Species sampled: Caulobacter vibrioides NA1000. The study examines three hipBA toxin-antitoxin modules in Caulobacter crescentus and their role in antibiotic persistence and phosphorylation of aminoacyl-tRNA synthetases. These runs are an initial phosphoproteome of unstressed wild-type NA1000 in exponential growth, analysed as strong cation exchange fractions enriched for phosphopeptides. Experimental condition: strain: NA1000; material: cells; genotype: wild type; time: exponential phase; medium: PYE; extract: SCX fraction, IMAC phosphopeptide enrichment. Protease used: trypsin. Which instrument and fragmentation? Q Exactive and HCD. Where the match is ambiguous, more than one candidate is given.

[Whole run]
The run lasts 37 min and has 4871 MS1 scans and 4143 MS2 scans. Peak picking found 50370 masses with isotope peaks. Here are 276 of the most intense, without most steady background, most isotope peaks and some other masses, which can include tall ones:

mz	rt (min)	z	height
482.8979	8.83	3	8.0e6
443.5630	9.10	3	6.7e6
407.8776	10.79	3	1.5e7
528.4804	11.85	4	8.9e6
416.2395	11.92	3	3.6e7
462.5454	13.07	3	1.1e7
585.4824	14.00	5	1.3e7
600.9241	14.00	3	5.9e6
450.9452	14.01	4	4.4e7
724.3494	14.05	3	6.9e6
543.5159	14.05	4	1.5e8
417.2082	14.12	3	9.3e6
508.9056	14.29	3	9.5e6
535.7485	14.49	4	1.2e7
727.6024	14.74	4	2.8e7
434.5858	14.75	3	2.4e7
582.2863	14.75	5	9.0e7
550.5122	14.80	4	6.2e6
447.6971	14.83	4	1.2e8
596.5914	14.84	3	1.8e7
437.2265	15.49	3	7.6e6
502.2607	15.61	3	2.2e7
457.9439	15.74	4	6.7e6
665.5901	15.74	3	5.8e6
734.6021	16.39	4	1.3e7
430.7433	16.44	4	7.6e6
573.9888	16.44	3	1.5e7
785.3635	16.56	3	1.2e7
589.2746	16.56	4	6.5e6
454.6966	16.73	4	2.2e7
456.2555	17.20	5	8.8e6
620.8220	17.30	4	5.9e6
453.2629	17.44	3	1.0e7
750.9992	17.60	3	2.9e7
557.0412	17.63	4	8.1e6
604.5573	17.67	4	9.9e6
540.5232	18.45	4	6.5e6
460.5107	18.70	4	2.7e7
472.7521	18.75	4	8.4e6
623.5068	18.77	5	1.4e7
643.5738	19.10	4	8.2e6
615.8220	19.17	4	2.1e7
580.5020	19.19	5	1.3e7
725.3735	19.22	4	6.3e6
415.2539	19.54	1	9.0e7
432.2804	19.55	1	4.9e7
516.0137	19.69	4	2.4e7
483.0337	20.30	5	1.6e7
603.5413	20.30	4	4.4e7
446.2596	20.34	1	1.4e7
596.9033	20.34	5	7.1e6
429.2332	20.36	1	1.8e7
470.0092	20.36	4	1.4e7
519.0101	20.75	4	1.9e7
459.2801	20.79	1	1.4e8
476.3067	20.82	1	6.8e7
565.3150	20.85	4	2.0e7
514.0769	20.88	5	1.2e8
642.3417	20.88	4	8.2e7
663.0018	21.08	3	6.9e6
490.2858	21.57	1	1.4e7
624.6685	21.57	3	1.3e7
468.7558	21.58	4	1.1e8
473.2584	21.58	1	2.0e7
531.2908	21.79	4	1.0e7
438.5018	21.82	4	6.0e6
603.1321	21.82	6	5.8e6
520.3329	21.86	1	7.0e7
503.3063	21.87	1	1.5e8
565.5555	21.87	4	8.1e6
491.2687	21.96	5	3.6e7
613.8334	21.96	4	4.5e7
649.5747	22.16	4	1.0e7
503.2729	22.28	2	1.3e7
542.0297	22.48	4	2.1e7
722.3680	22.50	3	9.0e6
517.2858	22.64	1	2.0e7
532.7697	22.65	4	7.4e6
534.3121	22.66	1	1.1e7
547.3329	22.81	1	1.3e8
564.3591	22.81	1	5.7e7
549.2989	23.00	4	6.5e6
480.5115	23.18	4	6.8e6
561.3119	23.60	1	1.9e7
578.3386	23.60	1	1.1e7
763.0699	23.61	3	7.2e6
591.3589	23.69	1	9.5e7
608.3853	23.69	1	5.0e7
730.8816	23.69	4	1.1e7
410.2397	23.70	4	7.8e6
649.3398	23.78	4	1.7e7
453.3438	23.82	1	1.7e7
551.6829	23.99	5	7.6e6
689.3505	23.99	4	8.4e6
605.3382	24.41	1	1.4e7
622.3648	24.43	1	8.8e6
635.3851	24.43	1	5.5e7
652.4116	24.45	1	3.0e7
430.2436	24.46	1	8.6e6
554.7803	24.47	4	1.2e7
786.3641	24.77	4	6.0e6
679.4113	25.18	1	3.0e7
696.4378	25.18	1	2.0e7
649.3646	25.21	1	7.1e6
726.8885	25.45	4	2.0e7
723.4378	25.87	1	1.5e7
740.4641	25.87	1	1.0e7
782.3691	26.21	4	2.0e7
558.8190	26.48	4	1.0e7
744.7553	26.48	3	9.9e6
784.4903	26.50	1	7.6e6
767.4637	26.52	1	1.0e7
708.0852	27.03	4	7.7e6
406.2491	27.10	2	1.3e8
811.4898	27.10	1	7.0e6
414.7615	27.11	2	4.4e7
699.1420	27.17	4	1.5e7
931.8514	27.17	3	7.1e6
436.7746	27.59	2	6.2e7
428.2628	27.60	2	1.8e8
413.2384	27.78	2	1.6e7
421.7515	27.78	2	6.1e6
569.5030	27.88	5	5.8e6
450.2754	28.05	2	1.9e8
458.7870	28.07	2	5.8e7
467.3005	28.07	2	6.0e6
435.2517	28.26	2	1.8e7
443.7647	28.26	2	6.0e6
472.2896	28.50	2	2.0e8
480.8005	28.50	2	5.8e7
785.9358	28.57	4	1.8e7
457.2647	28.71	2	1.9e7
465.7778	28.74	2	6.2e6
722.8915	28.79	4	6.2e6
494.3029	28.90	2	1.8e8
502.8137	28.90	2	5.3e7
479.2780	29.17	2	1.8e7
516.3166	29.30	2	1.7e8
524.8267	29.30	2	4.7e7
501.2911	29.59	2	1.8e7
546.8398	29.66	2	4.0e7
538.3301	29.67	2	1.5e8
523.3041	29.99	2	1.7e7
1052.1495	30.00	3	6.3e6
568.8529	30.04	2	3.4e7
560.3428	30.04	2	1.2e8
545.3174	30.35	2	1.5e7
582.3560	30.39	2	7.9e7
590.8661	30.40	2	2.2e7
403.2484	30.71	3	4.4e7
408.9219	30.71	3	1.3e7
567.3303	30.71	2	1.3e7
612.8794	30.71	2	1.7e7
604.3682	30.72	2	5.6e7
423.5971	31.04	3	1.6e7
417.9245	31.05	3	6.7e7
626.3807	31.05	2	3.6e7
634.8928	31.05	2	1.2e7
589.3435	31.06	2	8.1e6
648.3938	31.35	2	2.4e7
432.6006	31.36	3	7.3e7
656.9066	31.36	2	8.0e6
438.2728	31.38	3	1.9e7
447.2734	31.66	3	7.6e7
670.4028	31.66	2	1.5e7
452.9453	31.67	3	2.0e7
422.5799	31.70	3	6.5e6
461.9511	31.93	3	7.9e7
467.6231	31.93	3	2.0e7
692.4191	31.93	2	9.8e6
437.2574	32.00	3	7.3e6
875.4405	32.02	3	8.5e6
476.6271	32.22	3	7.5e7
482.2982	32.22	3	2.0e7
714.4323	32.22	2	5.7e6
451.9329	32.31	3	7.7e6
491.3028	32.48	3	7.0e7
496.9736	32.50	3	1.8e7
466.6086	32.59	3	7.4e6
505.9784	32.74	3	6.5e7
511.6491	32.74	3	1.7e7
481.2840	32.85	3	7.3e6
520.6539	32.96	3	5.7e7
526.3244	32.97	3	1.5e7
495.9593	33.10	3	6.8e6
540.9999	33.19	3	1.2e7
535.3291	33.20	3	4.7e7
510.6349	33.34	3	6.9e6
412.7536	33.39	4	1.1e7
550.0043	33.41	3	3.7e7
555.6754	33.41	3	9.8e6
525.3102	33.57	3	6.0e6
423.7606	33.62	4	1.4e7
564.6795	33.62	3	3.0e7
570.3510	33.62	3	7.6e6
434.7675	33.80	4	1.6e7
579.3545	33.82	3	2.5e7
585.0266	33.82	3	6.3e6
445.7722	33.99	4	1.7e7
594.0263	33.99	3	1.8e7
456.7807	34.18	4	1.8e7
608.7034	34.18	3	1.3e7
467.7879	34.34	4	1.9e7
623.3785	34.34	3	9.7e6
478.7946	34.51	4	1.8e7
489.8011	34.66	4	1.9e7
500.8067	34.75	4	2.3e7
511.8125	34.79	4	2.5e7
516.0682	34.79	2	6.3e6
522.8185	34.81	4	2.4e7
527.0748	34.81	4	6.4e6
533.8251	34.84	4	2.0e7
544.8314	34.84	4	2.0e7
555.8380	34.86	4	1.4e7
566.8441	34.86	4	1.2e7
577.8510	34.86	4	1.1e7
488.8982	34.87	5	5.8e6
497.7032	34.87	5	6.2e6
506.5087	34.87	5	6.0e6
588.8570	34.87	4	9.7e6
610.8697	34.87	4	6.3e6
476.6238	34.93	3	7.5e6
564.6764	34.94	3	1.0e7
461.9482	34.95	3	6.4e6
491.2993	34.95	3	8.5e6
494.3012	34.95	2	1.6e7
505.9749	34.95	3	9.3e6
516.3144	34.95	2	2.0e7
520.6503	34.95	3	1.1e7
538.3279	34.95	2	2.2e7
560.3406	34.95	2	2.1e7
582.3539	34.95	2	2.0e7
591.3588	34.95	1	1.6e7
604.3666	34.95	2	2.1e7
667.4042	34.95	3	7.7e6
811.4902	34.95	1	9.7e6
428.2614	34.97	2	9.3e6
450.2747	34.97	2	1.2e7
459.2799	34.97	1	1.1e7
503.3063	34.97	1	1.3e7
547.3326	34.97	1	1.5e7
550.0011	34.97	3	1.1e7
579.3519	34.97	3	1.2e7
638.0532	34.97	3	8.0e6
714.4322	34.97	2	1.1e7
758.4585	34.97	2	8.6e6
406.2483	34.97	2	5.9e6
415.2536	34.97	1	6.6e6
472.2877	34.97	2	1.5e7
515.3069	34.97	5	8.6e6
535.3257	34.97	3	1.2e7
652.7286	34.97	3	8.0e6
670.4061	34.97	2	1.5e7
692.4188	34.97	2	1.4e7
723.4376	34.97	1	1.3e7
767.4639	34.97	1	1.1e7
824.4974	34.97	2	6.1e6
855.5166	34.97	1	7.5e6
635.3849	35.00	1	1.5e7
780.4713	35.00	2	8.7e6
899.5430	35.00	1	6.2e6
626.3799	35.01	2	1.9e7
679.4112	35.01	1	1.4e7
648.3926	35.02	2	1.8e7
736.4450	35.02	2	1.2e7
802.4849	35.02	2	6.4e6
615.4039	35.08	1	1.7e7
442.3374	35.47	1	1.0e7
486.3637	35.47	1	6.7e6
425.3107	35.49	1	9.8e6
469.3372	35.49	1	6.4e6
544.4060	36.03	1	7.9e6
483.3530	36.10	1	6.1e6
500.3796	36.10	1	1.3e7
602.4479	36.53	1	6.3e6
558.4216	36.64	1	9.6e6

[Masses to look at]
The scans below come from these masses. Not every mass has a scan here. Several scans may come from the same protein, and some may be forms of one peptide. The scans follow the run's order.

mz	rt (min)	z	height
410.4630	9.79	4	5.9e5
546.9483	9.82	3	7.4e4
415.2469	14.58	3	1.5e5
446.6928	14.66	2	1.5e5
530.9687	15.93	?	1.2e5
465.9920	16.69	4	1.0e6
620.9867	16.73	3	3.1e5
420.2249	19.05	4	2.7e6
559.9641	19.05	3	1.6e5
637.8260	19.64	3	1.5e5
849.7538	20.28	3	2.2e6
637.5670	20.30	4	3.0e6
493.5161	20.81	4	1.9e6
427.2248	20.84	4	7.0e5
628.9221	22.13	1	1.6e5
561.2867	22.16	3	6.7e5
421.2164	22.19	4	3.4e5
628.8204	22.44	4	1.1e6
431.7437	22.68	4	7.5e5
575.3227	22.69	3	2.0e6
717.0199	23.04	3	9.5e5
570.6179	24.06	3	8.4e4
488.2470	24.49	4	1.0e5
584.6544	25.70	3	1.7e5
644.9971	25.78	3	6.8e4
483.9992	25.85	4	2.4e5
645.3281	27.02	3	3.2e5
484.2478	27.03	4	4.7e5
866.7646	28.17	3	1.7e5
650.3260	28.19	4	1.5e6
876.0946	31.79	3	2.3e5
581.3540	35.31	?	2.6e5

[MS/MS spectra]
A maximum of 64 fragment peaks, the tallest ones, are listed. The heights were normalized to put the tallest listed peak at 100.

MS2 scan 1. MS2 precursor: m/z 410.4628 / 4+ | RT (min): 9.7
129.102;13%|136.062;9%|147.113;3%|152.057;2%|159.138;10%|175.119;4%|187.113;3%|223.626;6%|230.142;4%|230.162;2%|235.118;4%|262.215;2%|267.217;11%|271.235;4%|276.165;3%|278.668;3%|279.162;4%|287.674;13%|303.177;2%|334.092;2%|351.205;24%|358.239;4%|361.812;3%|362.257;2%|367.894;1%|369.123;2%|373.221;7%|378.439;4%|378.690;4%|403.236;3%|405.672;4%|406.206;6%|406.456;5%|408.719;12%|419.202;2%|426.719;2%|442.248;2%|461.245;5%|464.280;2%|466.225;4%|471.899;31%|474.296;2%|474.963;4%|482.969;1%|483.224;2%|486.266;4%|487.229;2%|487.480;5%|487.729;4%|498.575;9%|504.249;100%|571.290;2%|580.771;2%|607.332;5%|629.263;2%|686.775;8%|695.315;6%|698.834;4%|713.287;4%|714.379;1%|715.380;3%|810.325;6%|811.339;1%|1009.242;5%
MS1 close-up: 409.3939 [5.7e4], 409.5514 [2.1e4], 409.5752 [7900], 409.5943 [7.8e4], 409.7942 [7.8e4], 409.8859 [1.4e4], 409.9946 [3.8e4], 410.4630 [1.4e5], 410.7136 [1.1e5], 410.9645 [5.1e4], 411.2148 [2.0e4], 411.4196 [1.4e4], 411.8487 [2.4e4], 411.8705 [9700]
ID: KPPRDNDDIERAGR 0.99
Explained peaks:
y1	175.119
y3	303.177
y4²⁺	230.142
y6²⁺	351.205
y7²⁺	408.719
y10²⁺	580.771
y12³⁺	471.899
y13³⁺	504.249
y13⁴⁺	378.439
y4-NH3	442.248
y5-NH3	571.290
y12-NH3²⁺	698.834
prec-NH3⁴⁺	406.206
PRDNDD internal	713.287
y13⁴⁺ 13C	378.690
prec-NH3⁴⁺ 13C	406.456

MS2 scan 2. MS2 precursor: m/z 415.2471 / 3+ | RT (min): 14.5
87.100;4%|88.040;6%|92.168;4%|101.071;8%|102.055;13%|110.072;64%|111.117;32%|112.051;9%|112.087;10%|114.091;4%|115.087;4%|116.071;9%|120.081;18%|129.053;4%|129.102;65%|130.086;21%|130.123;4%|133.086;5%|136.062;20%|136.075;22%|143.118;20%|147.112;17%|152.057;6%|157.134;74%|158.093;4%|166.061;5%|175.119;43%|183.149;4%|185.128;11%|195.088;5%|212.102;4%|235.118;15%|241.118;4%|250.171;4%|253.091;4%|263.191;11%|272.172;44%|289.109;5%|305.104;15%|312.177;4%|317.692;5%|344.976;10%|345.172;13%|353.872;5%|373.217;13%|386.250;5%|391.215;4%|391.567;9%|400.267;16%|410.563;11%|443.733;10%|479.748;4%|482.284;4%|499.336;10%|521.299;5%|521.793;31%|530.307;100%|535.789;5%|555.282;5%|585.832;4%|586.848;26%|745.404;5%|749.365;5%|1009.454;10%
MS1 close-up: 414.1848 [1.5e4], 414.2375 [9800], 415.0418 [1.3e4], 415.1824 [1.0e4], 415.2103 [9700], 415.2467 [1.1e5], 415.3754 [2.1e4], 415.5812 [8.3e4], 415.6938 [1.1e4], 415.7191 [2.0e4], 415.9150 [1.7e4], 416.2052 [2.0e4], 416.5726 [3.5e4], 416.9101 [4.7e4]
ID: ALFRQEVKPR 0.99
Explained peaks:
y1	175.119
y2	272.172
y3	400.267
y4	499.336
y4²⁺	250.171
y8²⁺	530.307
y8³⁺	353.872
y9²⁺	586.848
y9³⁺	391.567
b2	185.128
b6	745.404
y1-NH3	158.093
y8-H2O²⁺	521.299
y8-NH3²⁺	521.793
a2	157.134
imm Q	101.071
imm E	102.055
imm R-NH3	112.087
imm F	120.081

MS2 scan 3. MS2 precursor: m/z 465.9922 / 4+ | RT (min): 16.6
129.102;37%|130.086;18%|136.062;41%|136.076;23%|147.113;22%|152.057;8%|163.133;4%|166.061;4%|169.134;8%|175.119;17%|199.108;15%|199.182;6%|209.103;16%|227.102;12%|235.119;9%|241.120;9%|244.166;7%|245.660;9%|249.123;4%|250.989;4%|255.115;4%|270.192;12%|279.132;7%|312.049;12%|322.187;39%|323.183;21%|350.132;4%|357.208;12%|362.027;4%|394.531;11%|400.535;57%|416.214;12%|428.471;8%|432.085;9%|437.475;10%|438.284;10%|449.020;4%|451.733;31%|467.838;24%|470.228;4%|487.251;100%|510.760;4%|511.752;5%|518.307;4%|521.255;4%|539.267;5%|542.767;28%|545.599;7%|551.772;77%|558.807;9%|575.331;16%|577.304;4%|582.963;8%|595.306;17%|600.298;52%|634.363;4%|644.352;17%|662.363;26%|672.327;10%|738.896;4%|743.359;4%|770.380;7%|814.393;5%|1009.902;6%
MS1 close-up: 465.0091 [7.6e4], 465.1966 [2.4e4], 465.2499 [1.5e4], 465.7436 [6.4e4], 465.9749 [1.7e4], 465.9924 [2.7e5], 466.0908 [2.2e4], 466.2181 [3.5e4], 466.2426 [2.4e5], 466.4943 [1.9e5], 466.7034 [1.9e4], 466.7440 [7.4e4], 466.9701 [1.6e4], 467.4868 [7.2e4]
ID: LAHPVGSPEAAADRQWR 0.99
Explained peaks:
y1	175.119
y4²⁺	323.183
y6²⁺	416.214
y7²⁺	451.733
y8²⁺	487.251
y9²⁺	551.772
y10²⁺	600.298
y10³⁺	400.535
y12²⁺	672.327
y14²⁺	770.380
b3	322.187
b5	518.307
b6	575.331
b7	662.363
y5-NH3	743.359
y6-NH3	814.393
y9-H2O²⁺	542.767
b7-H2O	644.352
a7	634.363
PE-CO internal	199.108
AH internal	209.103
PE internal	227.102
HP internal	235.119

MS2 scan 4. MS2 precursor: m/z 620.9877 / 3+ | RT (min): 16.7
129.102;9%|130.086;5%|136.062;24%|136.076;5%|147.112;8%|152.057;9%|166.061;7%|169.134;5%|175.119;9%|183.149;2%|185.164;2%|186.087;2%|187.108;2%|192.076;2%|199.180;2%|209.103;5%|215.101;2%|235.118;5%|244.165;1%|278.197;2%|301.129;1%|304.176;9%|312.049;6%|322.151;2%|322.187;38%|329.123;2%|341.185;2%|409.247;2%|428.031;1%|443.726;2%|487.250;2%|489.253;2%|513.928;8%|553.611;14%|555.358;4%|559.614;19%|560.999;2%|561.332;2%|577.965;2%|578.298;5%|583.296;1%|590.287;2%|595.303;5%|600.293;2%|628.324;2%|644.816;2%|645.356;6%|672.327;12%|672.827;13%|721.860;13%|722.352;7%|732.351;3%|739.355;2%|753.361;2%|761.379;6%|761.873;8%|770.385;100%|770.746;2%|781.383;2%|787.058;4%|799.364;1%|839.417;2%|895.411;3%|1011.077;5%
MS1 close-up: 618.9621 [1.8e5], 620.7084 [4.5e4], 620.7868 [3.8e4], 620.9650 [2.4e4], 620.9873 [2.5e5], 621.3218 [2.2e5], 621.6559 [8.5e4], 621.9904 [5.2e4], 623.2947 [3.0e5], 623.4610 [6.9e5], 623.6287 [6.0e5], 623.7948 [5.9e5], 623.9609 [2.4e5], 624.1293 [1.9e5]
The same neutral mass as scan 3, in a different charge state and at about the same time. Shared peaks include scan 3's b3, y1, y8²⁺, y10²⁺, y12²⁺ and y14²⁺.
ID: LAHPVGSPEAAADRQWR 0.99
Explained peaks:
y1	175.119
y3	489.253
y4	645.356
y8²⁺	487.250
y10²⁺	600.293
y12²⁺	672.327
y13²⁺	721.860
y14²⁺	770.385
y14³⁺	513.928
y15³⁺	559.614
b3	322.187
y4-NH3	628.324
y14-H2O²⁺	761.379
y14-NH3²⁺	761.873
b3-H2O	304.176
AH internal	209.103
HP internal	235.118
y12²⁺ 13C	672.827

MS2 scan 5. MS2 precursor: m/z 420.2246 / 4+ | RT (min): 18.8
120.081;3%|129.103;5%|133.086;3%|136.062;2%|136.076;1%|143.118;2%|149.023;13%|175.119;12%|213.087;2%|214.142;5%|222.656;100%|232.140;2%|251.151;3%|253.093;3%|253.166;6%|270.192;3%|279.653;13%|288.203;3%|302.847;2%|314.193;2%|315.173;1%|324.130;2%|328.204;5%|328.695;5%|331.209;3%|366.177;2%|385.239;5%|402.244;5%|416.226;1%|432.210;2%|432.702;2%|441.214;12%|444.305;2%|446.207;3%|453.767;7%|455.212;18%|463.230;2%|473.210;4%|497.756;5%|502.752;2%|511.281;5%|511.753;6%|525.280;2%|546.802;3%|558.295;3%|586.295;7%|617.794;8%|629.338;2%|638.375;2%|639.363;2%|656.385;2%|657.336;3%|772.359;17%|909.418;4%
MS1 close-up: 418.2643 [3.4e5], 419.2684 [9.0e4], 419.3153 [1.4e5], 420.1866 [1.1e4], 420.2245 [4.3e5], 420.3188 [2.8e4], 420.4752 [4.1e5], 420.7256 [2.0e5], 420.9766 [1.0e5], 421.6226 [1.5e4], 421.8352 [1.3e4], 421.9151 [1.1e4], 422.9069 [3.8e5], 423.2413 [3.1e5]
ID: SGRDGLADHLPDLRR 0.99
Explained peaks:
y1	175.119
y3	444.305
y3²⁺	222.656
y5	656.385
y5²⁺	328.695
y6²⁺	385.239
y7²⁺	453.767
y7³⁺	302.847
y8²⁺	511.281
y9²⁺	546.802
b5	473.210
b6	586.295
b7	657.336
b8	772.359
b9	909.418
b9²⁺	455.212
b10²⁺	511.753
b12²⁺	617.794
y2-NH3	314.193
y3-NH3²⁺	214.142
y5-H2O	638.375
y5-NH3	639.363
b9-H2O²⁺	446.207
b10-H2O²⁺	502.752
a6	558.295
a7	629.338
PD internal	213.087
HL internal	251.151
DH internal	253.093
LR internal	270.192
ADH internal	324.130
DHL internal	366.177
DHLP internal	463.230

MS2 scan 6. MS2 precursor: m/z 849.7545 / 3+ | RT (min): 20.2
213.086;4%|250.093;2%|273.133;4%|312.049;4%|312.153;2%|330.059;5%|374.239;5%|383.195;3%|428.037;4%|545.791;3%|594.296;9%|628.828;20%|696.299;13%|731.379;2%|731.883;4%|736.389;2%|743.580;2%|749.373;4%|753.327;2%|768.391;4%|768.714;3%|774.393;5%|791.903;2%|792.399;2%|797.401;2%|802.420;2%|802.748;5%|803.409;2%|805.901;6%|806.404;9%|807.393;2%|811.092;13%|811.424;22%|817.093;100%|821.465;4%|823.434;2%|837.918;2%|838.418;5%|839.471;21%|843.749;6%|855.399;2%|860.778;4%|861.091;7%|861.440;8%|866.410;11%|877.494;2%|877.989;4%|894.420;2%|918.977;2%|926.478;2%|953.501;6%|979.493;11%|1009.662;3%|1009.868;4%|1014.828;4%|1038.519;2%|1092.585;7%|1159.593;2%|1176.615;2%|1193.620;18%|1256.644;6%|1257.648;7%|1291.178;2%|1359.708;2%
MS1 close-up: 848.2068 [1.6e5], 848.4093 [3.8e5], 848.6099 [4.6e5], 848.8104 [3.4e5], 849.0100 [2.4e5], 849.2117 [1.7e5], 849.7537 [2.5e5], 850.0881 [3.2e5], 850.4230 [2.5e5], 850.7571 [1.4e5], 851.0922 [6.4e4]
ID: (-17.03)-QGGRQADGLLLTPS(+79.97)HNPPRDGGIK 0.90
Explained peaks:
y4	374.239
y8	839.471
y9	953.501
y10²⁺	545.791
y17²⁺	926.478
b7	696.299
b8	753.327
b9	866.410
b10	979.493
b11	1092.585
b12	1193.620
y8-H2O	821.465
y11-H3PO4	1159.593
y12-H3PO4	1256.644
y12-H3PO4²⁺	628.828
y17-H3PO4²⁺	877.494
b12-NH3	1176.615
b14-H3PO4	1359.708
b16-H3PO4²⁺	805.901
b17-H2O²⁺	894.420
b20-H3PO4²⁺	1038.519
a9	838.418
prec-H3PO4³⁺	817.093
prec-H2O³⁺	843.749
b16-H3PO4²⁺ 13C	806.404
y17-H3PO4²⁺ 13C	877.989
y12-H3PO4 13C	1257.648

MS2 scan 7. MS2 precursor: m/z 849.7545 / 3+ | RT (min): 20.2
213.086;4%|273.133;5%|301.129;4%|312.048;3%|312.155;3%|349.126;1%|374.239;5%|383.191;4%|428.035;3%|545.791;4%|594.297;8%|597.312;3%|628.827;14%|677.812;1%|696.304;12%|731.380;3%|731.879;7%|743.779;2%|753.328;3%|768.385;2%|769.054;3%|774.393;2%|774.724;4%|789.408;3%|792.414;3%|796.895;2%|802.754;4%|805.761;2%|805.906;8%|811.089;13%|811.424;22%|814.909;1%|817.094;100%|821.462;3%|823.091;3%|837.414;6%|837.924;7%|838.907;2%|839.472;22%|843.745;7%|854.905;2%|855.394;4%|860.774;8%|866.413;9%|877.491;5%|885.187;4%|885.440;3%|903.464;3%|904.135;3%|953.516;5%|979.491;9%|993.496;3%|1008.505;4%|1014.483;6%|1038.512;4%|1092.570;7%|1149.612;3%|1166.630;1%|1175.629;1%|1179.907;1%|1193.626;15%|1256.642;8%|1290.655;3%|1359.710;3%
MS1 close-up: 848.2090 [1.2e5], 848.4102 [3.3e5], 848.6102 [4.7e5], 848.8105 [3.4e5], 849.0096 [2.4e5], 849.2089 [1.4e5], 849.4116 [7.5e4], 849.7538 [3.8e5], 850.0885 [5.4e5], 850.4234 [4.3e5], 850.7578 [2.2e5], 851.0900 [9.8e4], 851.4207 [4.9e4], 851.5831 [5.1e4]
The same precursor as scan 6 and at about the same time. Shared peaks include that scan's b9, b10, b11, b12, y4, y8, y9 and y10²⁺.
ID: (-17.03)-QGGRQADGLLLTPS(+79.97)HNPPRDGGIK 0.90
Explained peaks:
y4	374.239
y8	839.472
y9	953.516
y10²⁺	545.791
y12²⁺	677.812
y21³⁺	774.724
b7	696.304
b8	753.328
b9	866.413
b10	979.491
b11	1092.570
b12	1193.626
b12²⁺	597.312
b16²⁺	854.905
y8-H2O	821.462
y12-H3PO4	1256.642
y12-H3PO4²⁺	628.827
y17-H3PO4²⁺	877.491
b12-H2O	1175.629
b14-H3PO4	1359.710
b16-H3PO4²⁺	805.906
b20-H3PO4²⁺	1038.512
prec-H3PO4³⁺	817.094
prec-H2O³⁺	843.745

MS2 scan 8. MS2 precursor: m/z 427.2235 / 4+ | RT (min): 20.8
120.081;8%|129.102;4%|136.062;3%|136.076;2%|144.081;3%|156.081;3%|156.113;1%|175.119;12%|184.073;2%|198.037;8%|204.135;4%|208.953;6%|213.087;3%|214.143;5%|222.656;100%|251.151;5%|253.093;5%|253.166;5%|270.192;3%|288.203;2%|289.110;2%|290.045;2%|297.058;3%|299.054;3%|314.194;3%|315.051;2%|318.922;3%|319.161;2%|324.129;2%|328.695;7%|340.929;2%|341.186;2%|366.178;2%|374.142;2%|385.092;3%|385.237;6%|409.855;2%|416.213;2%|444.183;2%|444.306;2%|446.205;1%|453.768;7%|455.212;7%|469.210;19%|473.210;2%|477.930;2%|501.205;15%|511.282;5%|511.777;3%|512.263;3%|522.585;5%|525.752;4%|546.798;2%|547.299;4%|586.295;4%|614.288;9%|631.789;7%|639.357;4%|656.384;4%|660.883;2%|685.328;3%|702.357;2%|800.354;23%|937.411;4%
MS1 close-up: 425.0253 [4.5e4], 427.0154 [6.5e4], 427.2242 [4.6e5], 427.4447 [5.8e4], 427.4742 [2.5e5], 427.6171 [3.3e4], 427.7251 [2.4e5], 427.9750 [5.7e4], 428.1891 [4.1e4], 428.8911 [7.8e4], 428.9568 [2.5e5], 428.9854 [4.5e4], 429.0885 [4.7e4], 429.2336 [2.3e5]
Relative to scan 5, the neutral mass is about 28.00 Da heavier. The peaks in common include that scan's y3, y3²⁺, y5, y5²⁺, y6²⁺, y7²⁺, y8²⁺ and y9²⁺. Moved by the same mass: scan 5's b5 to 501.205, b6 to 614.288, b7 to 685.328, b8 to 800.354, b9 to 937.411.
ID: (+27.99)-SGRDGLADHLPDLRR 0.80
Explained peaks:
y1	175.119
y3	444.306
y3²⁺	222.656
y5	656.384
y5²⁺	328.695
y6²⁺	385.237
y7²⁺	453.768
y8²⁺	511.282
y8³⁺	341.186
y9²⁺	546.798
b4	444.183
b5	501.205
b6	614.288
b7	685.328
b8	800.354
b9	937.411
b9²⁺	469.210
b10²⁺	525.752
b12²⁺	631.789
y2-NH3	314.194
y3-NH3²⁺	214.143
y5-NH3	639.357
a5	473.210
a6	586.295
PD internal	213.087
HL internal	251.151
DH internal	253.093
LR internal	270.192
ADH internal	324.129
DHL internal	366.178

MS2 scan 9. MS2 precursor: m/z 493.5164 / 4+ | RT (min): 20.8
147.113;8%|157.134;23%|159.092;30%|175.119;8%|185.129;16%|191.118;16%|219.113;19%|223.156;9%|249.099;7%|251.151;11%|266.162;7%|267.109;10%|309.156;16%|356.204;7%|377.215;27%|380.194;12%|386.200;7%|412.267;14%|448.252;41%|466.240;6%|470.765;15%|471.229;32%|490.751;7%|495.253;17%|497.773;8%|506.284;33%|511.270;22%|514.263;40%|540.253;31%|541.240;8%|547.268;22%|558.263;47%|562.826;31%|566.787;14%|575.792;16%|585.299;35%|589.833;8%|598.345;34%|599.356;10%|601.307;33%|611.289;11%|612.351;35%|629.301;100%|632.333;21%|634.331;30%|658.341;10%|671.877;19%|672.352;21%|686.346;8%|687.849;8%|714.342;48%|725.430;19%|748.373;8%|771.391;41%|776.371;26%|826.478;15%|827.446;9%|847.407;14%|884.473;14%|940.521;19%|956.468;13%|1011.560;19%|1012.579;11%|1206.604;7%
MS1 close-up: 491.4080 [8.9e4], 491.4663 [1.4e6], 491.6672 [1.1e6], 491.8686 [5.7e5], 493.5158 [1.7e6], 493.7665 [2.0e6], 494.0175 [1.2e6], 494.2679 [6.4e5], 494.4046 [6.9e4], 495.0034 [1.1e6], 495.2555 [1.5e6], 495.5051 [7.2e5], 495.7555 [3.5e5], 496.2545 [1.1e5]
ID: RQADSAFALANTIAEHKK 0.99
Explained peaks:
y1	147.113
y3	412.267
y5	612.351
y6	725.430
y7	826.478
y8	940.521
y8²⁺	470.765
y9	1011.560
y9²⁺	506.284
y10²⁺	562.826
y11²⁺	598.345
y12²⁺	671.877
y12³⁺	448.252
b3	356.204
b4	471.229
b5	558.263
b6	629.301
b7	776.371
b8	847.407
y9-NH3²⁺	497.773
y11-NH3²⁺	589.833
b5-H2O	540.253
b5-NH3	541.240
b6-H2O	611.289
b15-H2O²⁺	771.391
a6	601.307
a7	748.373
AL-CO internal	157.134
AL internal	185.129
AF-CO internal	191.118
AF internal	219.113
EH-H2O internal	249.099
HK internal	266.162
EH internal	267.109
AEHK internal	466.240

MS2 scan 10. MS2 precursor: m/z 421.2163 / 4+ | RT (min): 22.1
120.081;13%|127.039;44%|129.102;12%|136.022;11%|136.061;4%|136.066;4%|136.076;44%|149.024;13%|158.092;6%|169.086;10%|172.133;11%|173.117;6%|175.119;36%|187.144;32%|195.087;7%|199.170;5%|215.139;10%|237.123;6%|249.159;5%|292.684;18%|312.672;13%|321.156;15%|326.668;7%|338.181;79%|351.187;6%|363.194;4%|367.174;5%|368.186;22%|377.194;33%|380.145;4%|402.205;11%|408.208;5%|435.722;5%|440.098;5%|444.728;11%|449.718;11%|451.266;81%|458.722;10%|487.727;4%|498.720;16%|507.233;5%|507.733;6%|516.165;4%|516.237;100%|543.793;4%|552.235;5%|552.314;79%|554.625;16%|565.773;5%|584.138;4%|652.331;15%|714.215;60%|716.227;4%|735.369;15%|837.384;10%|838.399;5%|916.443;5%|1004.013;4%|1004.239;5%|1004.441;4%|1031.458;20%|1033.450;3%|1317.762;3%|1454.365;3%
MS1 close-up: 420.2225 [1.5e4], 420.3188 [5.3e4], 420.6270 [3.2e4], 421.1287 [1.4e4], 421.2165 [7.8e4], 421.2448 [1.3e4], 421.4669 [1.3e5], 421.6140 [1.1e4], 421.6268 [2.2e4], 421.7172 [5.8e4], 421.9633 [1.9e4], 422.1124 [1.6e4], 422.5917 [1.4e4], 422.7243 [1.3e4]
ID: GHRGPFTYDVTLYR 0.99
Explained peaks:
y1	175.119
y2	338.181
y3	451.266
y4	552.314
b2	195.087
b3	351.187
b4	408.208
b6	652.331
b6²⁺	326.668
b7²⁺	377.194
b8	916.443
b8²⁺	458.722
b9	1031.458
b9²⁺	516.237
b10²⁺	565.773
y1-NH3	158.092
y2-NH3	321.156
b7-H2O	735.369
b7-H2O²⁺	368.186
b8-H2O²⁺	449.718
b9-H2O²⁺	507.233
TL-CO internal	187.144
TL internal	215.139
TYD internal	380.145
imm F	120.081
imm Y	136.076
b9-H2O²⁺ 13C	507.733

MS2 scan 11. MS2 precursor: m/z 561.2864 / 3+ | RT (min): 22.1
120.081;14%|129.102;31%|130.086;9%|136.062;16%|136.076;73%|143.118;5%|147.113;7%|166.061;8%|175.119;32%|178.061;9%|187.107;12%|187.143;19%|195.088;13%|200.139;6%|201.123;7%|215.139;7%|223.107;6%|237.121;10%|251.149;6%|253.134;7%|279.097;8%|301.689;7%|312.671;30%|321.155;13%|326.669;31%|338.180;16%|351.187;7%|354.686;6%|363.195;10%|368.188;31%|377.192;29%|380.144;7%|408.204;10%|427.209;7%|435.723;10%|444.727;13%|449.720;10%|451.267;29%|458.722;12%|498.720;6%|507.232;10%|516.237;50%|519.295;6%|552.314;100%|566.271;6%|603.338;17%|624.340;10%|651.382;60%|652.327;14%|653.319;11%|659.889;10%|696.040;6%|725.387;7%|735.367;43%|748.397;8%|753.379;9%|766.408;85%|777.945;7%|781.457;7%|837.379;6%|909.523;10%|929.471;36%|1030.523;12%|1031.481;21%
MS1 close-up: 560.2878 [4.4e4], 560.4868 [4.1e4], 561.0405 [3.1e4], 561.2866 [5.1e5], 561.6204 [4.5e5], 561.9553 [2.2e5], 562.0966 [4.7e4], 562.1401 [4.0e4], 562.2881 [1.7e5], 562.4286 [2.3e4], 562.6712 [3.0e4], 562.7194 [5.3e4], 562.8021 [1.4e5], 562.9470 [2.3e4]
The same neutral mass as scan 10, in a different charge state and at about the same time. Recurring here: scan 10's b6²⁺, b7²⁺, b8²⁺, b9²⁺, y1, y2, y3 and y4.
ID: GHRGPFTYDVTLYR 0.99
Explained peaks:
y1	175.119
y2	338.180
y3	451.267
y4	552.314
y5	651.382
y6	766.408
y7	929.471
y8	1030.523
b2	195.088
b3	351.187
b5²⁺	253.134
b6	652.327
b6²⁺	326.669
b7	753.379
b7²⁺	377.192
b8²⁺	458.722
b9²⁺	516.237
y2-NH3	321.155
y6-H2O	748.397
b7-H2O	735.367
b7-H2O²⁺	368.188
b8-H2O²⁺	449.720
b9-H2O²⁺	507.232
a6	624.340
a7	725.387
TL-CO internal	187.143
VT internal	201.123
TL internal	215.139
YD internal	279.097
TYD internal	380.144
imm F	120.081
imm Y	136.076

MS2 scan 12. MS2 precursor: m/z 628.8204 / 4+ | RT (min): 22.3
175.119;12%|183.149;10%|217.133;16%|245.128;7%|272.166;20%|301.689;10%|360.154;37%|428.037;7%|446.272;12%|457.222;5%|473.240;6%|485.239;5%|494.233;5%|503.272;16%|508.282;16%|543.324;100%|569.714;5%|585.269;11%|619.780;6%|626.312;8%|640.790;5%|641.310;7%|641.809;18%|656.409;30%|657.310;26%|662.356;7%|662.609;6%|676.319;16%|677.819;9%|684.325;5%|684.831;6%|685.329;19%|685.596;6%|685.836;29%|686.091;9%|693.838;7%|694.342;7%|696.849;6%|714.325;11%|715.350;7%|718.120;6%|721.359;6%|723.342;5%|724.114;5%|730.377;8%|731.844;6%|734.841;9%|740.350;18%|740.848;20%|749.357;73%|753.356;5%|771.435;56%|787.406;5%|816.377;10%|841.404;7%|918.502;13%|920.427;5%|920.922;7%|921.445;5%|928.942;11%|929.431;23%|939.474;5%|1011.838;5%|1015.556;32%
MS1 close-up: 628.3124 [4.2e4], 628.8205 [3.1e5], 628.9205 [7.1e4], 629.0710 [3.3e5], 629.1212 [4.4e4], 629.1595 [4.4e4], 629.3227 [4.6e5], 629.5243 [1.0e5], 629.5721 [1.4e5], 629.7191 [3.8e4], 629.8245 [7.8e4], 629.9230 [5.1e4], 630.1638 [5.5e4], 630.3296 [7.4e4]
ID: AERYHGPKDDLSQPFDLPTAVR 0.99
Explained peaks:
y1	175.119
y4	446.272
y5	543.324
y5²⁺	272.166
y6	656.409
y7	771.435
y8	918.502
y9	1015.556
y9²⁺	508.282
b5	657.310
b6	714.325
b8	939.474
b10²⁺	585.269
b11²⁺	641.809
b12²⁺	685.329
b12³⁺	457.222
b13²⁺	749.357
b12-H2O²⁺	676.319
b13-H2O²⁺	740.350
b13-NH3²⁺	740.848
PF-CO internal	217.133
PF internal	245.128
PFD internal	360.154
PFDL internal	473.240
b12²⁺ 13C	685.836

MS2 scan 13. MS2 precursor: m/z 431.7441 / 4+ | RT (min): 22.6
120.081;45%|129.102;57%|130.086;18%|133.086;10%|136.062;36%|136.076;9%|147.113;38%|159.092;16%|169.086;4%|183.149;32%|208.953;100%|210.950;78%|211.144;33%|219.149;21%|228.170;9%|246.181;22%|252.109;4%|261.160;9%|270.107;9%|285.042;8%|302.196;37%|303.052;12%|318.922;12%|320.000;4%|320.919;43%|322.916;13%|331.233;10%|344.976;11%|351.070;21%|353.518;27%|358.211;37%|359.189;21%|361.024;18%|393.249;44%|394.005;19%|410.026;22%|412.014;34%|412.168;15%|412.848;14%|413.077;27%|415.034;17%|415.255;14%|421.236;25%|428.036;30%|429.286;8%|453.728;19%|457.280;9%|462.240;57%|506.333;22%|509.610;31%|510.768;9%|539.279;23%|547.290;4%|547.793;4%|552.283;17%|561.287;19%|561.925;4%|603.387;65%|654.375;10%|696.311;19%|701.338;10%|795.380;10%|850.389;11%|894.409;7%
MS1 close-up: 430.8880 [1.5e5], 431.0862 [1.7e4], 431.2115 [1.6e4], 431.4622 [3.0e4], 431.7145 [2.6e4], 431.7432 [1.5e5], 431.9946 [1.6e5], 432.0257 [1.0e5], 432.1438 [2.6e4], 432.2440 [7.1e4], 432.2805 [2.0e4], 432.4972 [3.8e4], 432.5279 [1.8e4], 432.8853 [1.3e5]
ID: KVFNYRDPTPLFVK 0.99
Explained peaks:
y1	147.113
y2	246.181
y3	393.249
y4	506.333
y5	603.387
y5²⁺	302.196
y9³⁺	358.211
b2	228.170
b7²⁺	462.240
b8²⁺	510.768
b9²⁺	561.287
y1-H2O	129.102
y1-NH3	130.086
b2-NH3	211.144
b7-NH3²⁺	453.728
b9-H2O²⁺	552.283
PLFV internal	457.280
imm F	120.081
imm Y	136.076

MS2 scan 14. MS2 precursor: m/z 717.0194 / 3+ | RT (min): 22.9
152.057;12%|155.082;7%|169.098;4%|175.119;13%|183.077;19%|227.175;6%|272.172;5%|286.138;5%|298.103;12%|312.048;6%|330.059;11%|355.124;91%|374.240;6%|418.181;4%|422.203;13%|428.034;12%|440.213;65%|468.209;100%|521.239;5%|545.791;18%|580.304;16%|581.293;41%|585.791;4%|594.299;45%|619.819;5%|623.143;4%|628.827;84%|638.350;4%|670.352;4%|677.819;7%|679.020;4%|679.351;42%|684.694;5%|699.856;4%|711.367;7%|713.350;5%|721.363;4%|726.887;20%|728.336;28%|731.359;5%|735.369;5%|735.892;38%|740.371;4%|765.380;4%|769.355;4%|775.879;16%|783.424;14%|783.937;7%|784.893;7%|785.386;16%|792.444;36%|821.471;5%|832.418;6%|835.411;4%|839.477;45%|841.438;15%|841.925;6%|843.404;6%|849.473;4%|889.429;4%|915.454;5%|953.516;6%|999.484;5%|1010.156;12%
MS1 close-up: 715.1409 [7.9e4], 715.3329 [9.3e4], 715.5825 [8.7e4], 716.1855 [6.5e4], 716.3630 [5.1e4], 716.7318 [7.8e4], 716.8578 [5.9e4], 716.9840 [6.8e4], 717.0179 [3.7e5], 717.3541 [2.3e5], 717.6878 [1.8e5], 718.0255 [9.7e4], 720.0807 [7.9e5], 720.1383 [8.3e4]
Relative to scan 6, the neutral mass is about 398.21 Da lighter. Recurring here: that scan's y4, y8, y9 and y10²⁺. Shifted by that mass: scan 6's b8 to 355.124 (b4 here), b9 to 468.209 (b5 here), b10 to 581.293 (b6 here).
ID: (-17.03)-QADGLLLTPS(+79.97)HNPPRDGGIK 0.99
Explained peaks:
y4	374.240
y8	839.477
y9	953.516
y10²⁺	545.791
y12²⁺	677.819
y13²⁺	728.336
b2	183.077
b3	298.103
b4	355.124
b5	468.209
b6	581.293
y8-H2O	821.471
y11-H3PO4²⁺	580.304
y12-H3PO4²⁺	628.827
y13-H3PO4²⁺	679.351
y14-H3PO4²⁺	735.892
y14-H2O²⁺	775.879
y15-H3PO4²⁺	792.444
y15-H2O²⁺	832.418
a2	155.082
a5	440.213
LL internal	227.175
DGL internal	286.138

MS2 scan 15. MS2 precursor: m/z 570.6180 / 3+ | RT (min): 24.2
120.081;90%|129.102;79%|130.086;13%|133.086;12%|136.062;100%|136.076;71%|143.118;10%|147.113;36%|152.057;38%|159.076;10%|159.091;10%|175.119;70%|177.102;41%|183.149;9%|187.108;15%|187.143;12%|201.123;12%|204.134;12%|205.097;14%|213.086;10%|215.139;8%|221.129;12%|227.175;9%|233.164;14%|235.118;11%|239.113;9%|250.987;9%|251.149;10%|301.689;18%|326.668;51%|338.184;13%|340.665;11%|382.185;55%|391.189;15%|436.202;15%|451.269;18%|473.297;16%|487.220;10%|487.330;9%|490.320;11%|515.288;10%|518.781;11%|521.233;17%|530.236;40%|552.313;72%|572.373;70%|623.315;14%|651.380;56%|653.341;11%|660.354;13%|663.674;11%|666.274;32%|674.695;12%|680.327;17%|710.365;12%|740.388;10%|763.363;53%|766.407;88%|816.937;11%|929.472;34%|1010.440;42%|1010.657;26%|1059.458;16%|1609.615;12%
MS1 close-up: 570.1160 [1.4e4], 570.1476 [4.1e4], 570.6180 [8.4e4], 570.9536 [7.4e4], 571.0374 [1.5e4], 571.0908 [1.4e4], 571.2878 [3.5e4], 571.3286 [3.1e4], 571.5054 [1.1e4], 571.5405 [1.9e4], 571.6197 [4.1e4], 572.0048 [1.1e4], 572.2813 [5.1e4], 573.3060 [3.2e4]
Against scan 11, this peptide measures about 27.99 Da heavier. The peaks in common include scan 11's y1, y2, y3, y4, y5, y6 and y7. Shifted by that mass, divided by the ion's charge: scan 11's b6 to 680.327, b6²⁺ to 340.665, b7²⁺ to 391.189, b9²⁺ to 530.236.
ID: (+27.99)-GHRGPFTYDVTLYR 0.90
Explained peaks:
y1	175.119
y2	338.184
y3	451.269
y4	552.313
y5	651.380
y6	766.407
y7	929.472
b4	436.202
b6	680.327
b6²⁺	340.665
b7²⁺	391.189
b9	1059.458
b9²⁺	530.236
b7-H2O	763.363
b7-H2O²⁺	382.185
b9-H2O²⁺	521.233
TL-CO internal	187.143
VT internal	201.123
TL internal	215.139
imm F	120.081
imm Y	136.076

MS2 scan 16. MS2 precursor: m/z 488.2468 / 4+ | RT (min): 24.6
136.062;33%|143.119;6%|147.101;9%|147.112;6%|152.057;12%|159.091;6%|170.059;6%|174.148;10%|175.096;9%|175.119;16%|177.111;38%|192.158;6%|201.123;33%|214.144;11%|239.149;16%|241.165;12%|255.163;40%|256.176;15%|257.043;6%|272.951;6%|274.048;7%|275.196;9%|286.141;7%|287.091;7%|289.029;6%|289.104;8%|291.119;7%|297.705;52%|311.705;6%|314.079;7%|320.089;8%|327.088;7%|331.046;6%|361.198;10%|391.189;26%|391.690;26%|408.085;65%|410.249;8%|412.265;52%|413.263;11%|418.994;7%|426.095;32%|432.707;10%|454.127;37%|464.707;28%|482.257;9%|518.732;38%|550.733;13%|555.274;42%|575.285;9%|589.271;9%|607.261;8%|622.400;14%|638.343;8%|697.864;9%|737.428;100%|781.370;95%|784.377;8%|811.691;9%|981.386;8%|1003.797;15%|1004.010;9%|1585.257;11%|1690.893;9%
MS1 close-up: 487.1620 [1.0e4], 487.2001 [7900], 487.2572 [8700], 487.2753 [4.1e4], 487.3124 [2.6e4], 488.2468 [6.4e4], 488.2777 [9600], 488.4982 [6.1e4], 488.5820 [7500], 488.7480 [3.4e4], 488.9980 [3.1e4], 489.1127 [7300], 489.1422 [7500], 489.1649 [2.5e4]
ID: VRVGPLDLGDM(+15.99)PEGHWR 0.99
Explained peaks:
y1	175.119
y2	361.198
y4	555.274
y6	781.370
y6²⁺	391.189
y7²⁺	464.707
y9²⁺	550.733
b2	256.176
b4	412.265
b5²⁺	255.163
b6	622.400
b6²⁺	311.705
b7	737.428
y7-CH4SO²⁺	432.707
y9-CH4SO²⁺	518.732
b2-NH3	239.149
DLG internal	286.141
GDM(+15.99) internal	320.089
RVGP internal	410.249
PEGHW internal	607.261
imm W	159.091

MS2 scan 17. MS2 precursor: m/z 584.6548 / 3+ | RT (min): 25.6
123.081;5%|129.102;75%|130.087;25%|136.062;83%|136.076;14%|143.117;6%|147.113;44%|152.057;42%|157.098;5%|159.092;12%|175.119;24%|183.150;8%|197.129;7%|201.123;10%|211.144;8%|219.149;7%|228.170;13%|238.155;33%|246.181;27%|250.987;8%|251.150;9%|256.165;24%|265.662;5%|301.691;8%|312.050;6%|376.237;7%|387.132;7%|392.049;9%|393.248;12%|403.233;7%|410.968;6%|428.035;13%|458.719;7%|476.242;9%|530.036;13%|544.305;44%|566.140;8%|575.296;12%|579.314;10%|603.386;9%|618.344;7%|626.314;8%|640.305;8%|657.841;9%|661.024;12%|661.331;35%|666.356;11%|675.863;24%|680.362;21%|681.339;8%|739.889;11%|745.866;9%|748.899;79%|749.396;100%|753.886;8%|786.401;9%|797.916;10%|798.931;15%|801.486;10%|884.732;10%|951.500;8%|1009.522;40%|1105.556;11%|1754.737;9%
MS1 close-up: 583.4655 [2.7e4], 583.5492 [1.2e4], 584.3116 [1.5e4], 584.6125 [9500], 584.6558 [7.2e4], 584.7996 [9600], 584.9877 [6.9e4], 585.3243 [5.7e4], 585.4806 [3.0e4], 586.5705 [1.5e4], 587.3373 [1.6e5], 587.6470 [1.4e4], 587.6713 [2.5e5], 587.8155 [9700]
Compared with scan 13, the neutral mass is about 28.00 Da heavier. The peaks in common include that scan's y1, y2, y3 and y5. Shifted by that mass, divided by the ion's charge: that scan's b2 to 256.165, b7²⁺ to 476.242, b9²⁺ to 575.296.
ID: (+27.99)-KVFNYRDPTPLFVK 0.85
Explained peaks:
y1	147.113
y2	246.181
y3	393.248
y3²⁺	197.129
y5	603.386
y7	801.486
y10²⁺	618.344
y12²⁺	748.899
b1	157.098
b2	256.165
b3	403.233
b7²⁺	476.242
b9²⁺	575.296
b11²⁺	680.362
b12²⁺	753.886
y1-NH3	130.087
y11-H2O²⁺	666.356
y12-H2O²⁺	739.889
b2-H2O	238.155
a1	129.102
a2	228.170
PL-CO internal	183.150
PL internal	211.144
imm Y	136.076
y12²⁺ 13C	749.396

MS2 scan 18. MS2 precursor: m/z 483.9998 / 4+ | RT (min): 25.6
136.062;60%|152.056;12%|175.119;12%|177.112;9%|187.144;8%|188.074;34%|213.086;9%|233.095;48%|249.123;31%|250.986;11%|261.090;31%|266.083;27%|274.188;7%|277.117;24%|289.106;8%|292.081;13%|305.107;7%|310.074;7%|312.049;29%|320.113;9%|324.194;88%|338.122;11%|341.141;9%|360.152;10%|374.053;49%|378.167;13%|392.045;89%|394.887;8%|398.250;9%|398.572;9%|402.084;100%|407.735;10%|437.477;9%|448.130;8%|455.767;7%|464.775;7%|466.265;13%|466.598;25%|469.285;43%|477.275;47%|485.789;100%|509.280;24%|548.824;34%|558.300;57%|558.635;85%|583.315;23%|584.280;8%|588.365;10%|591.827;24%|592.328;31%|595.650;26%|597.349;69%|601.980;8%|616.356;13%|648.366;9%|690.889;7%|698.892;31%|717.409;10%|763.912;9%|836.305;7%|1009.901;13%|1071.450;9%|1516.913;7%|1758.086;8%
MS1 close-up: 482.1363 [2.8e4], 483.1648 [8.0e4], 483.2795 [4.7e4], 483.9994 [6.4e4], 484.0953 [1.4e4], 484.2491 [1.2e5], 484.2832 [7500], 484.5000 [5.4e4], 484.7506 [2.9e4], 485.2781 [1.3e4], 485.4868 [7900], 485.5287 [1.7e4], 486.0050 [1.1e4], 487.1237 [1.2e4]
ID: MEFETLPDPFRRPAAR 0.90
Explained peaks:
y1	175.119
y8²⁺	485.789
y8³⁺	324.194
y10²⁺	591.827
y10³⁺	394.887
y11²⁺	648.366
y12²⁺	698.892
y12³⁺	466.265
y13³⁺	509.280
y14³⁺	558.300
b2	261.090
y8-NH3²⁺	477.275
y10-NH3²⁺	583.315
a2	233.095
DPF internal	360.152
FET internal	378.167
y14³⁺ 13C	558.635
y10²⁺ 13C	592.328

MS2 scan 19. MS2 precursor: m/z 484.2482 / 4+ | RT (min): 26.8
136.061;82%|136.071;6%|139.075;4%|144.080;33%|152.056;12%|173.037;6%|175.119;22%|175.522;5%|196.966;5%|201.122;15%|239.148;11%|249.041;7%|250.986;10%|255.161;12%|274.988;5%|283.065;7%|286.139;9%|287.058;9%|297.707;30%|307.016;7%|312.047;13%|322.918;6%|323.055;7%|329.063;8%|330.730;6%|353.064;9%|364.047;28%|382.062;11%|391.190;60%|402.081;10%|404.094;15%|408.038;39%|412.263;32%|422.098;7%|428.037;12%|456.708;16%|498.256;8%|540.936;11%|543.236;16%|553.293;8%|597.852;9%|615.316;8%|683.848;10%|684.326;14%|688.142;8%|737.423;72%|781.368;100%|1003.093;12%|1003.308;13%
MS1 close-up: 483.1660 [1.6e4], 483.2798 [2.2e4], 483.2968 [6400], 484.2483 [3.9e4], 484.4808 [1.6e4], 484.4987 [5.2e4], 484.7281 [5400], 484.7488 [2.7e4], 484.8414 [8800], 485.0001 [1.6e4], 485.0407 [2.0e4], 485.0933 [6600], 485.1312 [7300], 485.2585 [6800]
Relative to scan 16, this peptide measures about 15.99 Da lighter. The peaks in common include that scan's b4, b5²⁺, b7, y1, y6 and y6²⁺. Shifted by that mass, divided by the ion's charge: scan 16's y7²⁺ to 456.708.
ID: VRVGPLDLGDMPEGHWR 0.99
Explained peaks:
y1	175.119
y3	498.256
y5	684.326
y6	781.368
y6²⁺	391.190
y7²⁺	456.708
b4	412.263
b5²⁺	255.161
b7	737.423
b2-NH3	239.148
DLG internal	286.139

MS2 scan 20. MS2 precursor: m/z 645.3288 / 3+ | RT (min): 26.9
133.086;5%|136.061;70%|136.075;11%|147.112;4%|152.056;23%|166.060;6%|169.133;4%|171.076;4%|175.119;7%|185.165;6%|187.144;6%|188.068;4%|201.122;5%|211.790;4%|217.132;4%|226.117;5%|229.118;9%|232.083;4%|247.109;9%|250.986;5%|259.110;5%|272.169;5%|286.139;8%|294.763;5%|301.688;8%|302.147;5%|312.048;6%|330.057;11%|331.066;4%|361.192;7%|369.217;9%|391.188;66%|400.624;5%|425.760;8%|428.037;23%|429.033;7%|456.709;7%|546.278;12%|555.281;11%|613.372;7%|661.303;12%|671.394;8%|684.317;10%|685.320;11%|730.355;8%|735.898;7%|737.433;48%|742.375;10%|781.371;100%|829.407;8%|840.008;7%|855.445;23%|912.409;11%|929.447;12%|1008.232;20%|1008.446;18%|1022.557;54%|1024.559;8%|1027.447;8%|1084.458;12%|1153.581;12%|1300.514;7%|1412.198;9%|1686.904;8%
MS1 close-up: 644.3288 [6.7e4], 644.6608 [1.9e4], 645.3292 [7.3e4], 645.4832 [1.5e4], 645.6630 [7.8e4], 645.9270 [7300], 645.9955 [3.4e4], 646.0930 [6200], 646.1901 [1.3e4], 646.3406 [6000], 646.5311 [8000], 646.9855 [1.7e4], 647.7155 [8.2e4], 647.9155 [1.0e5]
The same neutral mass as scan 19, at another charge and at about the same time. The peaks in common include that scan's b7, y1, y5, y6, y6²⁺ and y7²⁺.
ID: VRVGPLDLGDMPEGHWR 0.99
Explained peaks:
y1	175.119
y2	361.192
y4	555.281
y5	684.317
y6	781.371
y6²⁺	391.188
y7	912.409
y7²⁺	456.709
y8	1027.447
y9	1084.458
b7	737.433
b7²⁺	369.217
b8²⁺	425.760
b10	1022.557
LD-CO internal	201.122
LD internal	229.118
DLG internal	286.139

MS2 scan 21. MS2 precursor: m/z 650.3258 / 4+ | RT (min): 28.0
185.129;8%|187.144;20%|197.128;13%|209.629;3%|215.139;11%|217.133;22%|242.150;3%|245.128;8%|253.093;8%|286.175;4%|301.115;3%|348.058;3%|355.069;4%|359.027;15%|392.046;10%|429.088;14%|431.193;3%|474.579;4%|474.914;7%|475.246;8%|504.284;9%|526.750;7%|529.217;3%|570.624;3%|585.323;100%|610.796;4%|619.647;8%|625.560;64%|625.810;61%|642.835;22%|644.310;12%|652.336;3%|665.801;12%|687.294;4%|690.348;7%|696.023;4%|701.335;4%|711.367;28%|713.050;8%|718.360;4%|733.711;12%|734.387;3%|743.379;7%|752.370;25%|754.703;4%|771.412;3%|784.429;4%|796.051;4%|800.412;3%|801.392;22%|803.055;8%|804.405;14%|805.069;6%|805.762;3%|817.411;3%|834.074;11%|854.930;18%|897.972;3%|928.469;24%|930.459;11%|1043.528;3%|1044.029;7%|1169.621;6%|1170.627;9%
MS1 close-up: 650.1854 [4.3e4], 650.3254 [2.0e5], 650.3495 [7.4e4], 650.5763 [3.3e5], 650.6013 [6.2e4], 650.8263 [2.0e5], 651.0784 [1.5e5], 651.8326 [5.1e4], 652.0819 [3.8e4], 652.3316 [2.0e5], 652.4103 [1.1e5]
ID: VPFGENVFTWHDPAALVGGGESRR 0.99
Explained peaks:
y3²⁺	209.629
y7	718.360
y12²⁺	585.323
y13²⁺	642.835
y14²⁺	711.367
y14³⁺	474.579
y15²⁺	804.405
y16²⁺	854.930
y17²⁺	928.469
y18³⁺	652.336
y19³⁺	690.348
y21³⁺	752.370
y22³⁺	801.392
y23⁴⁺	625.560
b2	197.128
b6	644.310
b7	743.379
y7-NH3	701.335
AL internal	185.129
PF-CO internal	217.133
PF internal	245.128
HD internal	253.093
GEN internal	301.115
PFGE internal	431.193
y23⁴⁺ 13C	625.810

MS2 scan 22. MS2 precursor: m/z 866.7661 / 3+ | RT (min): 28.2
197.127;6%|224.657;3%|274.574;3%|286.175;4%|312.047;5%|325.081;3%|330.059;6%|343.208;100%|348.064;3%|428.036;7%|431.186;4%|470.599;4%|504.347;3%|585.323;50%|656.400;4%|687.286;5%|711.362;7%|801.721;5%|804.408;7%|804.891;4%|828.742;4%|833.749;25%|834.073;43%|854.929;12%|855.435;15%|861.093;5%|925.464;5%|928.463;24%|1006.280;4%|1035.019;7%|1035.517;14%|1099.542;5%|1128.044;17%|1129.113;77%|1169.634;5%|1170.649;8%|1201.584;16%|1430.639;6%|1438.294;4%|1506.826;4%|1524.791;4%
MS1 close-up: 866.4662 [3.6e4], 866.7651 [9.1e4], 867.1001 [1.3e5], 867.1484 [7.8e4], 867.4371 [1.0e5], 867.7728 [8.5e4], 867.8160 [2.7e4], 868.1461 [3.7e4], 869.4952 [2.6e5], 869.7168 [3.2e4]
The same neutral mass as scan 21, at another charge and at about the same time. Shared peaks include scan 21's b2, y12²⁺, y14²⁺, y15²⁺, y16²⁺ and y17²⁺.
ID: VPFGENVFTWHDPAALVGGGESRR 0.90
Explained peaks:
y12	1169.634
y12²⁺	585.323
y14²⁺	711.362
y15²⁺	804.408
y16²⁺	854.929
y17²⁺	928.463
y19²⁺	1035.019
y20²⁺	1099.542
y21²⁺	1128.044
y22²⁺	1201.584
y23³⁺	833.749
b2	197.127
prec-NH3³⁺	861.093
y16²⁺ 13C	855.435
y19²⁺ 13C	1035.517

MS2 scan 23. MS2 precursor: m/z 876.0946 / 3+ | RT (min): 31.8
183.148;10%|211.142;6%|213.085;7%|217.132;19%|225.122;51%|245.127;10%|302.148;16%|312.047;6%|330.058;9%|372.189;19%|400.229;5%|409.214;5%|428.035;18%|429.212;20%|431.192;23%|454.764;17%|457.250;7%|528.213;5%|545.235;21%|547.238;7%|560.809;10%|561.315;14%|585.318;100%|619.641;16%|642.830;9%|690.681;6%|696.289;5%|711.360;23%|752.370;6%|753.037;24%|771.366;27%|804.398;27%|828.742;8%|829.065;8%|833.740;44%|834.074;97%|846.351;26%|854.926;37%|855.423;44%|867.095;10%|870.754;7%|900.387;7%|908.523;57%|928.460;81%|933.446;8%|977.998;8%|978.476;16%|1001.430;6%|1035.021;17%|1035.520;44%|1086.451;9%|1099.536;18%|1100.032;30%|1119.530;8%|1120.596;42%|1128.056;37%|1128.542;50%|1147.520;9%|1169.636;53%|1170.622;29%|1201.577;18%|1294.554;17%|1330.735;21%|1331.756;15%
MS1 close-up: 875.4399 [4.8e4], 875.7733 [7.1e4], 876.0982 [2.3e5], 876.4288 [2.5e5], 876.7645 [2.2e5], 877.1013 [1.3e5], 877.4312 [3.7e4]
Relative to scan 22, this peptide measures about 27.99 Da heavier. The peaks in common include scan 22's y15²⁺, y16²⁺, y17²⁺, y19²⁺, y20²⁺, y21²⁺, y22²⁺ and y23³⁺.
ID: (+27.99)-VPFGENVFTWHDPAALVGGGESRR 0.85
Explained peaks:
y8²⁺	409.214
y12	1169.636
y12²⁺	585.318
y13²⁺	642.830
y14²⁺	711.360
y15²⁺	804.398
y16²⁺	854.926
y17²⁺	928.460
y18²⁺	977.998
y19²⁺	1035.021
y20²⁺	1099.536
y21²⁺	1128.056
y21³⁺	752.370
y22²⁺	1201.577
y23³⁺	833.740
b2	225.122
b3	372.189
b4	429.212
b7	771.366
y9-NH3²⁺	457.250
y21-NH3²⁺	1119.530
PFG internal	302.148
PFGE internal	431.192
PFGEN internal	545.235
y23³⁺ 13C	834.074
y16²⁺ 13C	855.423
y20²⁺ 13C	1100.032

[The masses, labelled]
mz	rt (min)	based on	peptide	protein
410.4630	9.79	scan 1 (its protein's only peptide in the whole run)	KPPRDNDDIERAGR	histidine kinase (A0A0H3CCG2) (rests on one peptide)
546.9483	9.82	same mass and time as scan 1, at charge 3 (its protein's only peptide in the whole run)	KPPRDNDDIERAGR	histidine kinase (A0A0H3CCG2) (rests on one peptide)
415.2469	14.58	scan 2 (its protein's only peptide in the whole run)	ALFRQEVKPR	Phosphomannomutase/phosphoglucomutase (A0A0H3CAF5) (rests on one peptide)
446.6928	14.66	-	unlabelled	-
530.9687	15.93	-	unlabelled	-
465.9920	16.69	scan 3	LAHPVGSPEAAADRQWR	M28-family zinc peptidase (A0A0H3CB63)
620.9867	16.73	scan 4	LAHPVGSPEAAADRQWR	M28-family zinc peptidase (A0A0H3CB63)
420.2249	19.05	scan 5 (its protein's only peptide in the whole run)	SGRDGLADHLPDLRR	Metallophosphatase domain protein (A0A0H3CEN8) (rests on one peptide)
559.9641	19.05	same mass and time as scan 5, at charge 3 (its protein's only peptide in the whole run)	SGRDGLADHLPDLRR	Metallophosphatase domain protein (A0A0H3CEN8) (rests on one peptide)
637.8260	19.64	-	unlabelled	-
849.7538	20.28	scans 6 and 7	(-17.03)-QGGRQADGLLLTPS(+79.97)HNPPRDGGIK	Phosphoglucomutase (A0A0H3C2P3)
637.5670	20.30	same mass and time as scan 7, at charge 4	(-17.03)-QGGRQADGLLLTPS(+79.97)HNPPRDGGIK	Phosphoglucomutase (A0A0H3C2P3)
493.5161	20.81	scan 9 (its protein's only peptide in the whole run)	RQADSAFALANTIAEHKK	metZ (rests on one peptide)
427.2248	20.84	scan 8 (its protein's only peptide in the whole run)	(+27.99)-SGRDGLADHLPDLRR (uncertain)	Metallophosphatase domain protein (A0A0H3CEN8), if the peptide is right (rests on one peptide)
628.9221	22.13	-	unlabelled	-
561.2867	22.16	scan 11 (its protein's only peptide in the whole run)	GHRGPFTYDVTLYR	TonB dependent receptor (A0A0H3CDK2) (rests on one peptide)
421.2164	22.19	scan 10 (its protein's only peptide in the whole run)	GHRGPFTYDVTLYR	TonB dependent receptor (A0A0H3CDK2) (rests on one peptide)
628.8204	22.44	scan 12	AERYHGPKDDLSQPFDLPTAVR	M28-family zinc peptidase (A0A0H3CB63)
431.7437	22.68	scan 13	KVFNYRDPTPLFVK	rne
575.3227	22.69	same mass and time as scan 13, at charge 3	KVFNYRDPTPLFVK	rne
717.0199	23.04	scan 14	(-17.03)-QADGLLLTPS(+79.97)HNPPRDGGIK	Phosphoglucomutase (A0A0H3C2P3)
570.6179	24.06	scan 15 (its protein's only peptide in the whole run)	(+27.99)-GHRGPFTYDVTLYR	TonB dependent receptor (A0A0H3CDK2) (rests on one peptide)
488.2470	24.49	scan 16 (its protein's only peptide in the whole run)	VRVGPLDLGDM(+15.99)PEGHWR	Dual-specificity RNA pseudouridine synthase RluF (A0A0H3C4W2) (rests on one peptide)
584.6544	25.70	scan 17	(+27.99)-KVFNYRDPTPLFVK	rne
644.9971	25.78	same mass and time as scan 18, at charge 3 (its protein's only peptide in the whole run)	MEFETLPDPFRRPAAR	divJ (rests on one peptide)
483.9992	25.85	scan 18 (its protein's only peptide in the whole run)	MEFETLPDPFRRPAAR	divJ (rests on one peptide)
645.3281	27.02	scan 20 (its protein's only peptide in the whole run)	VRVGPLDLGDMPEGHWR	Dual-specificity RNA pseudouridine synthase RluF (A0A0H3C4W2) (rests on one peptide)
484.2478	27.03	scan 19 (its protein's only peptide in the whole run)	VRVGPLDLGDMPEGHWR	Dual-specificity RNA pseudouridine synthase RluF (A0A0H3C4W2) (rests on one peptide)
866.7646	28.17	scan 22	VPFGENVFTWHDPAALVGGGESRR	rne
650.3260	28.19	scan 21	VPFGENVFTWHDPAALVGGGESRR	rne
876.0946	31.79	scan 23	(+27.99)-VPFGENVFTWHDPAALVGGGESRR	rne
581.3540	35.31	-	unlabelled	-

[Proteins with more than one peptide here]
- Scans 3, 4 and 12: 2 peptides of M28-family zinc peptidase (CCNA_02662, A0A0H3CB63). These scans cover residues 462-500 of its 534 residues.
- Scans 6, 7 and 14: 2 peptides of Phosphoglucomutase (CCNA_00083, A0A0H3C2P3). These scans cover residues 132-155 of its 546 residues.
- Scans 13, 17, 21, 22 and 23: 2 peptides of Ribonuclease E (rne, A0A0H3CAR6). These scans cover residues 312-325 and 692-715 of its 898 residues.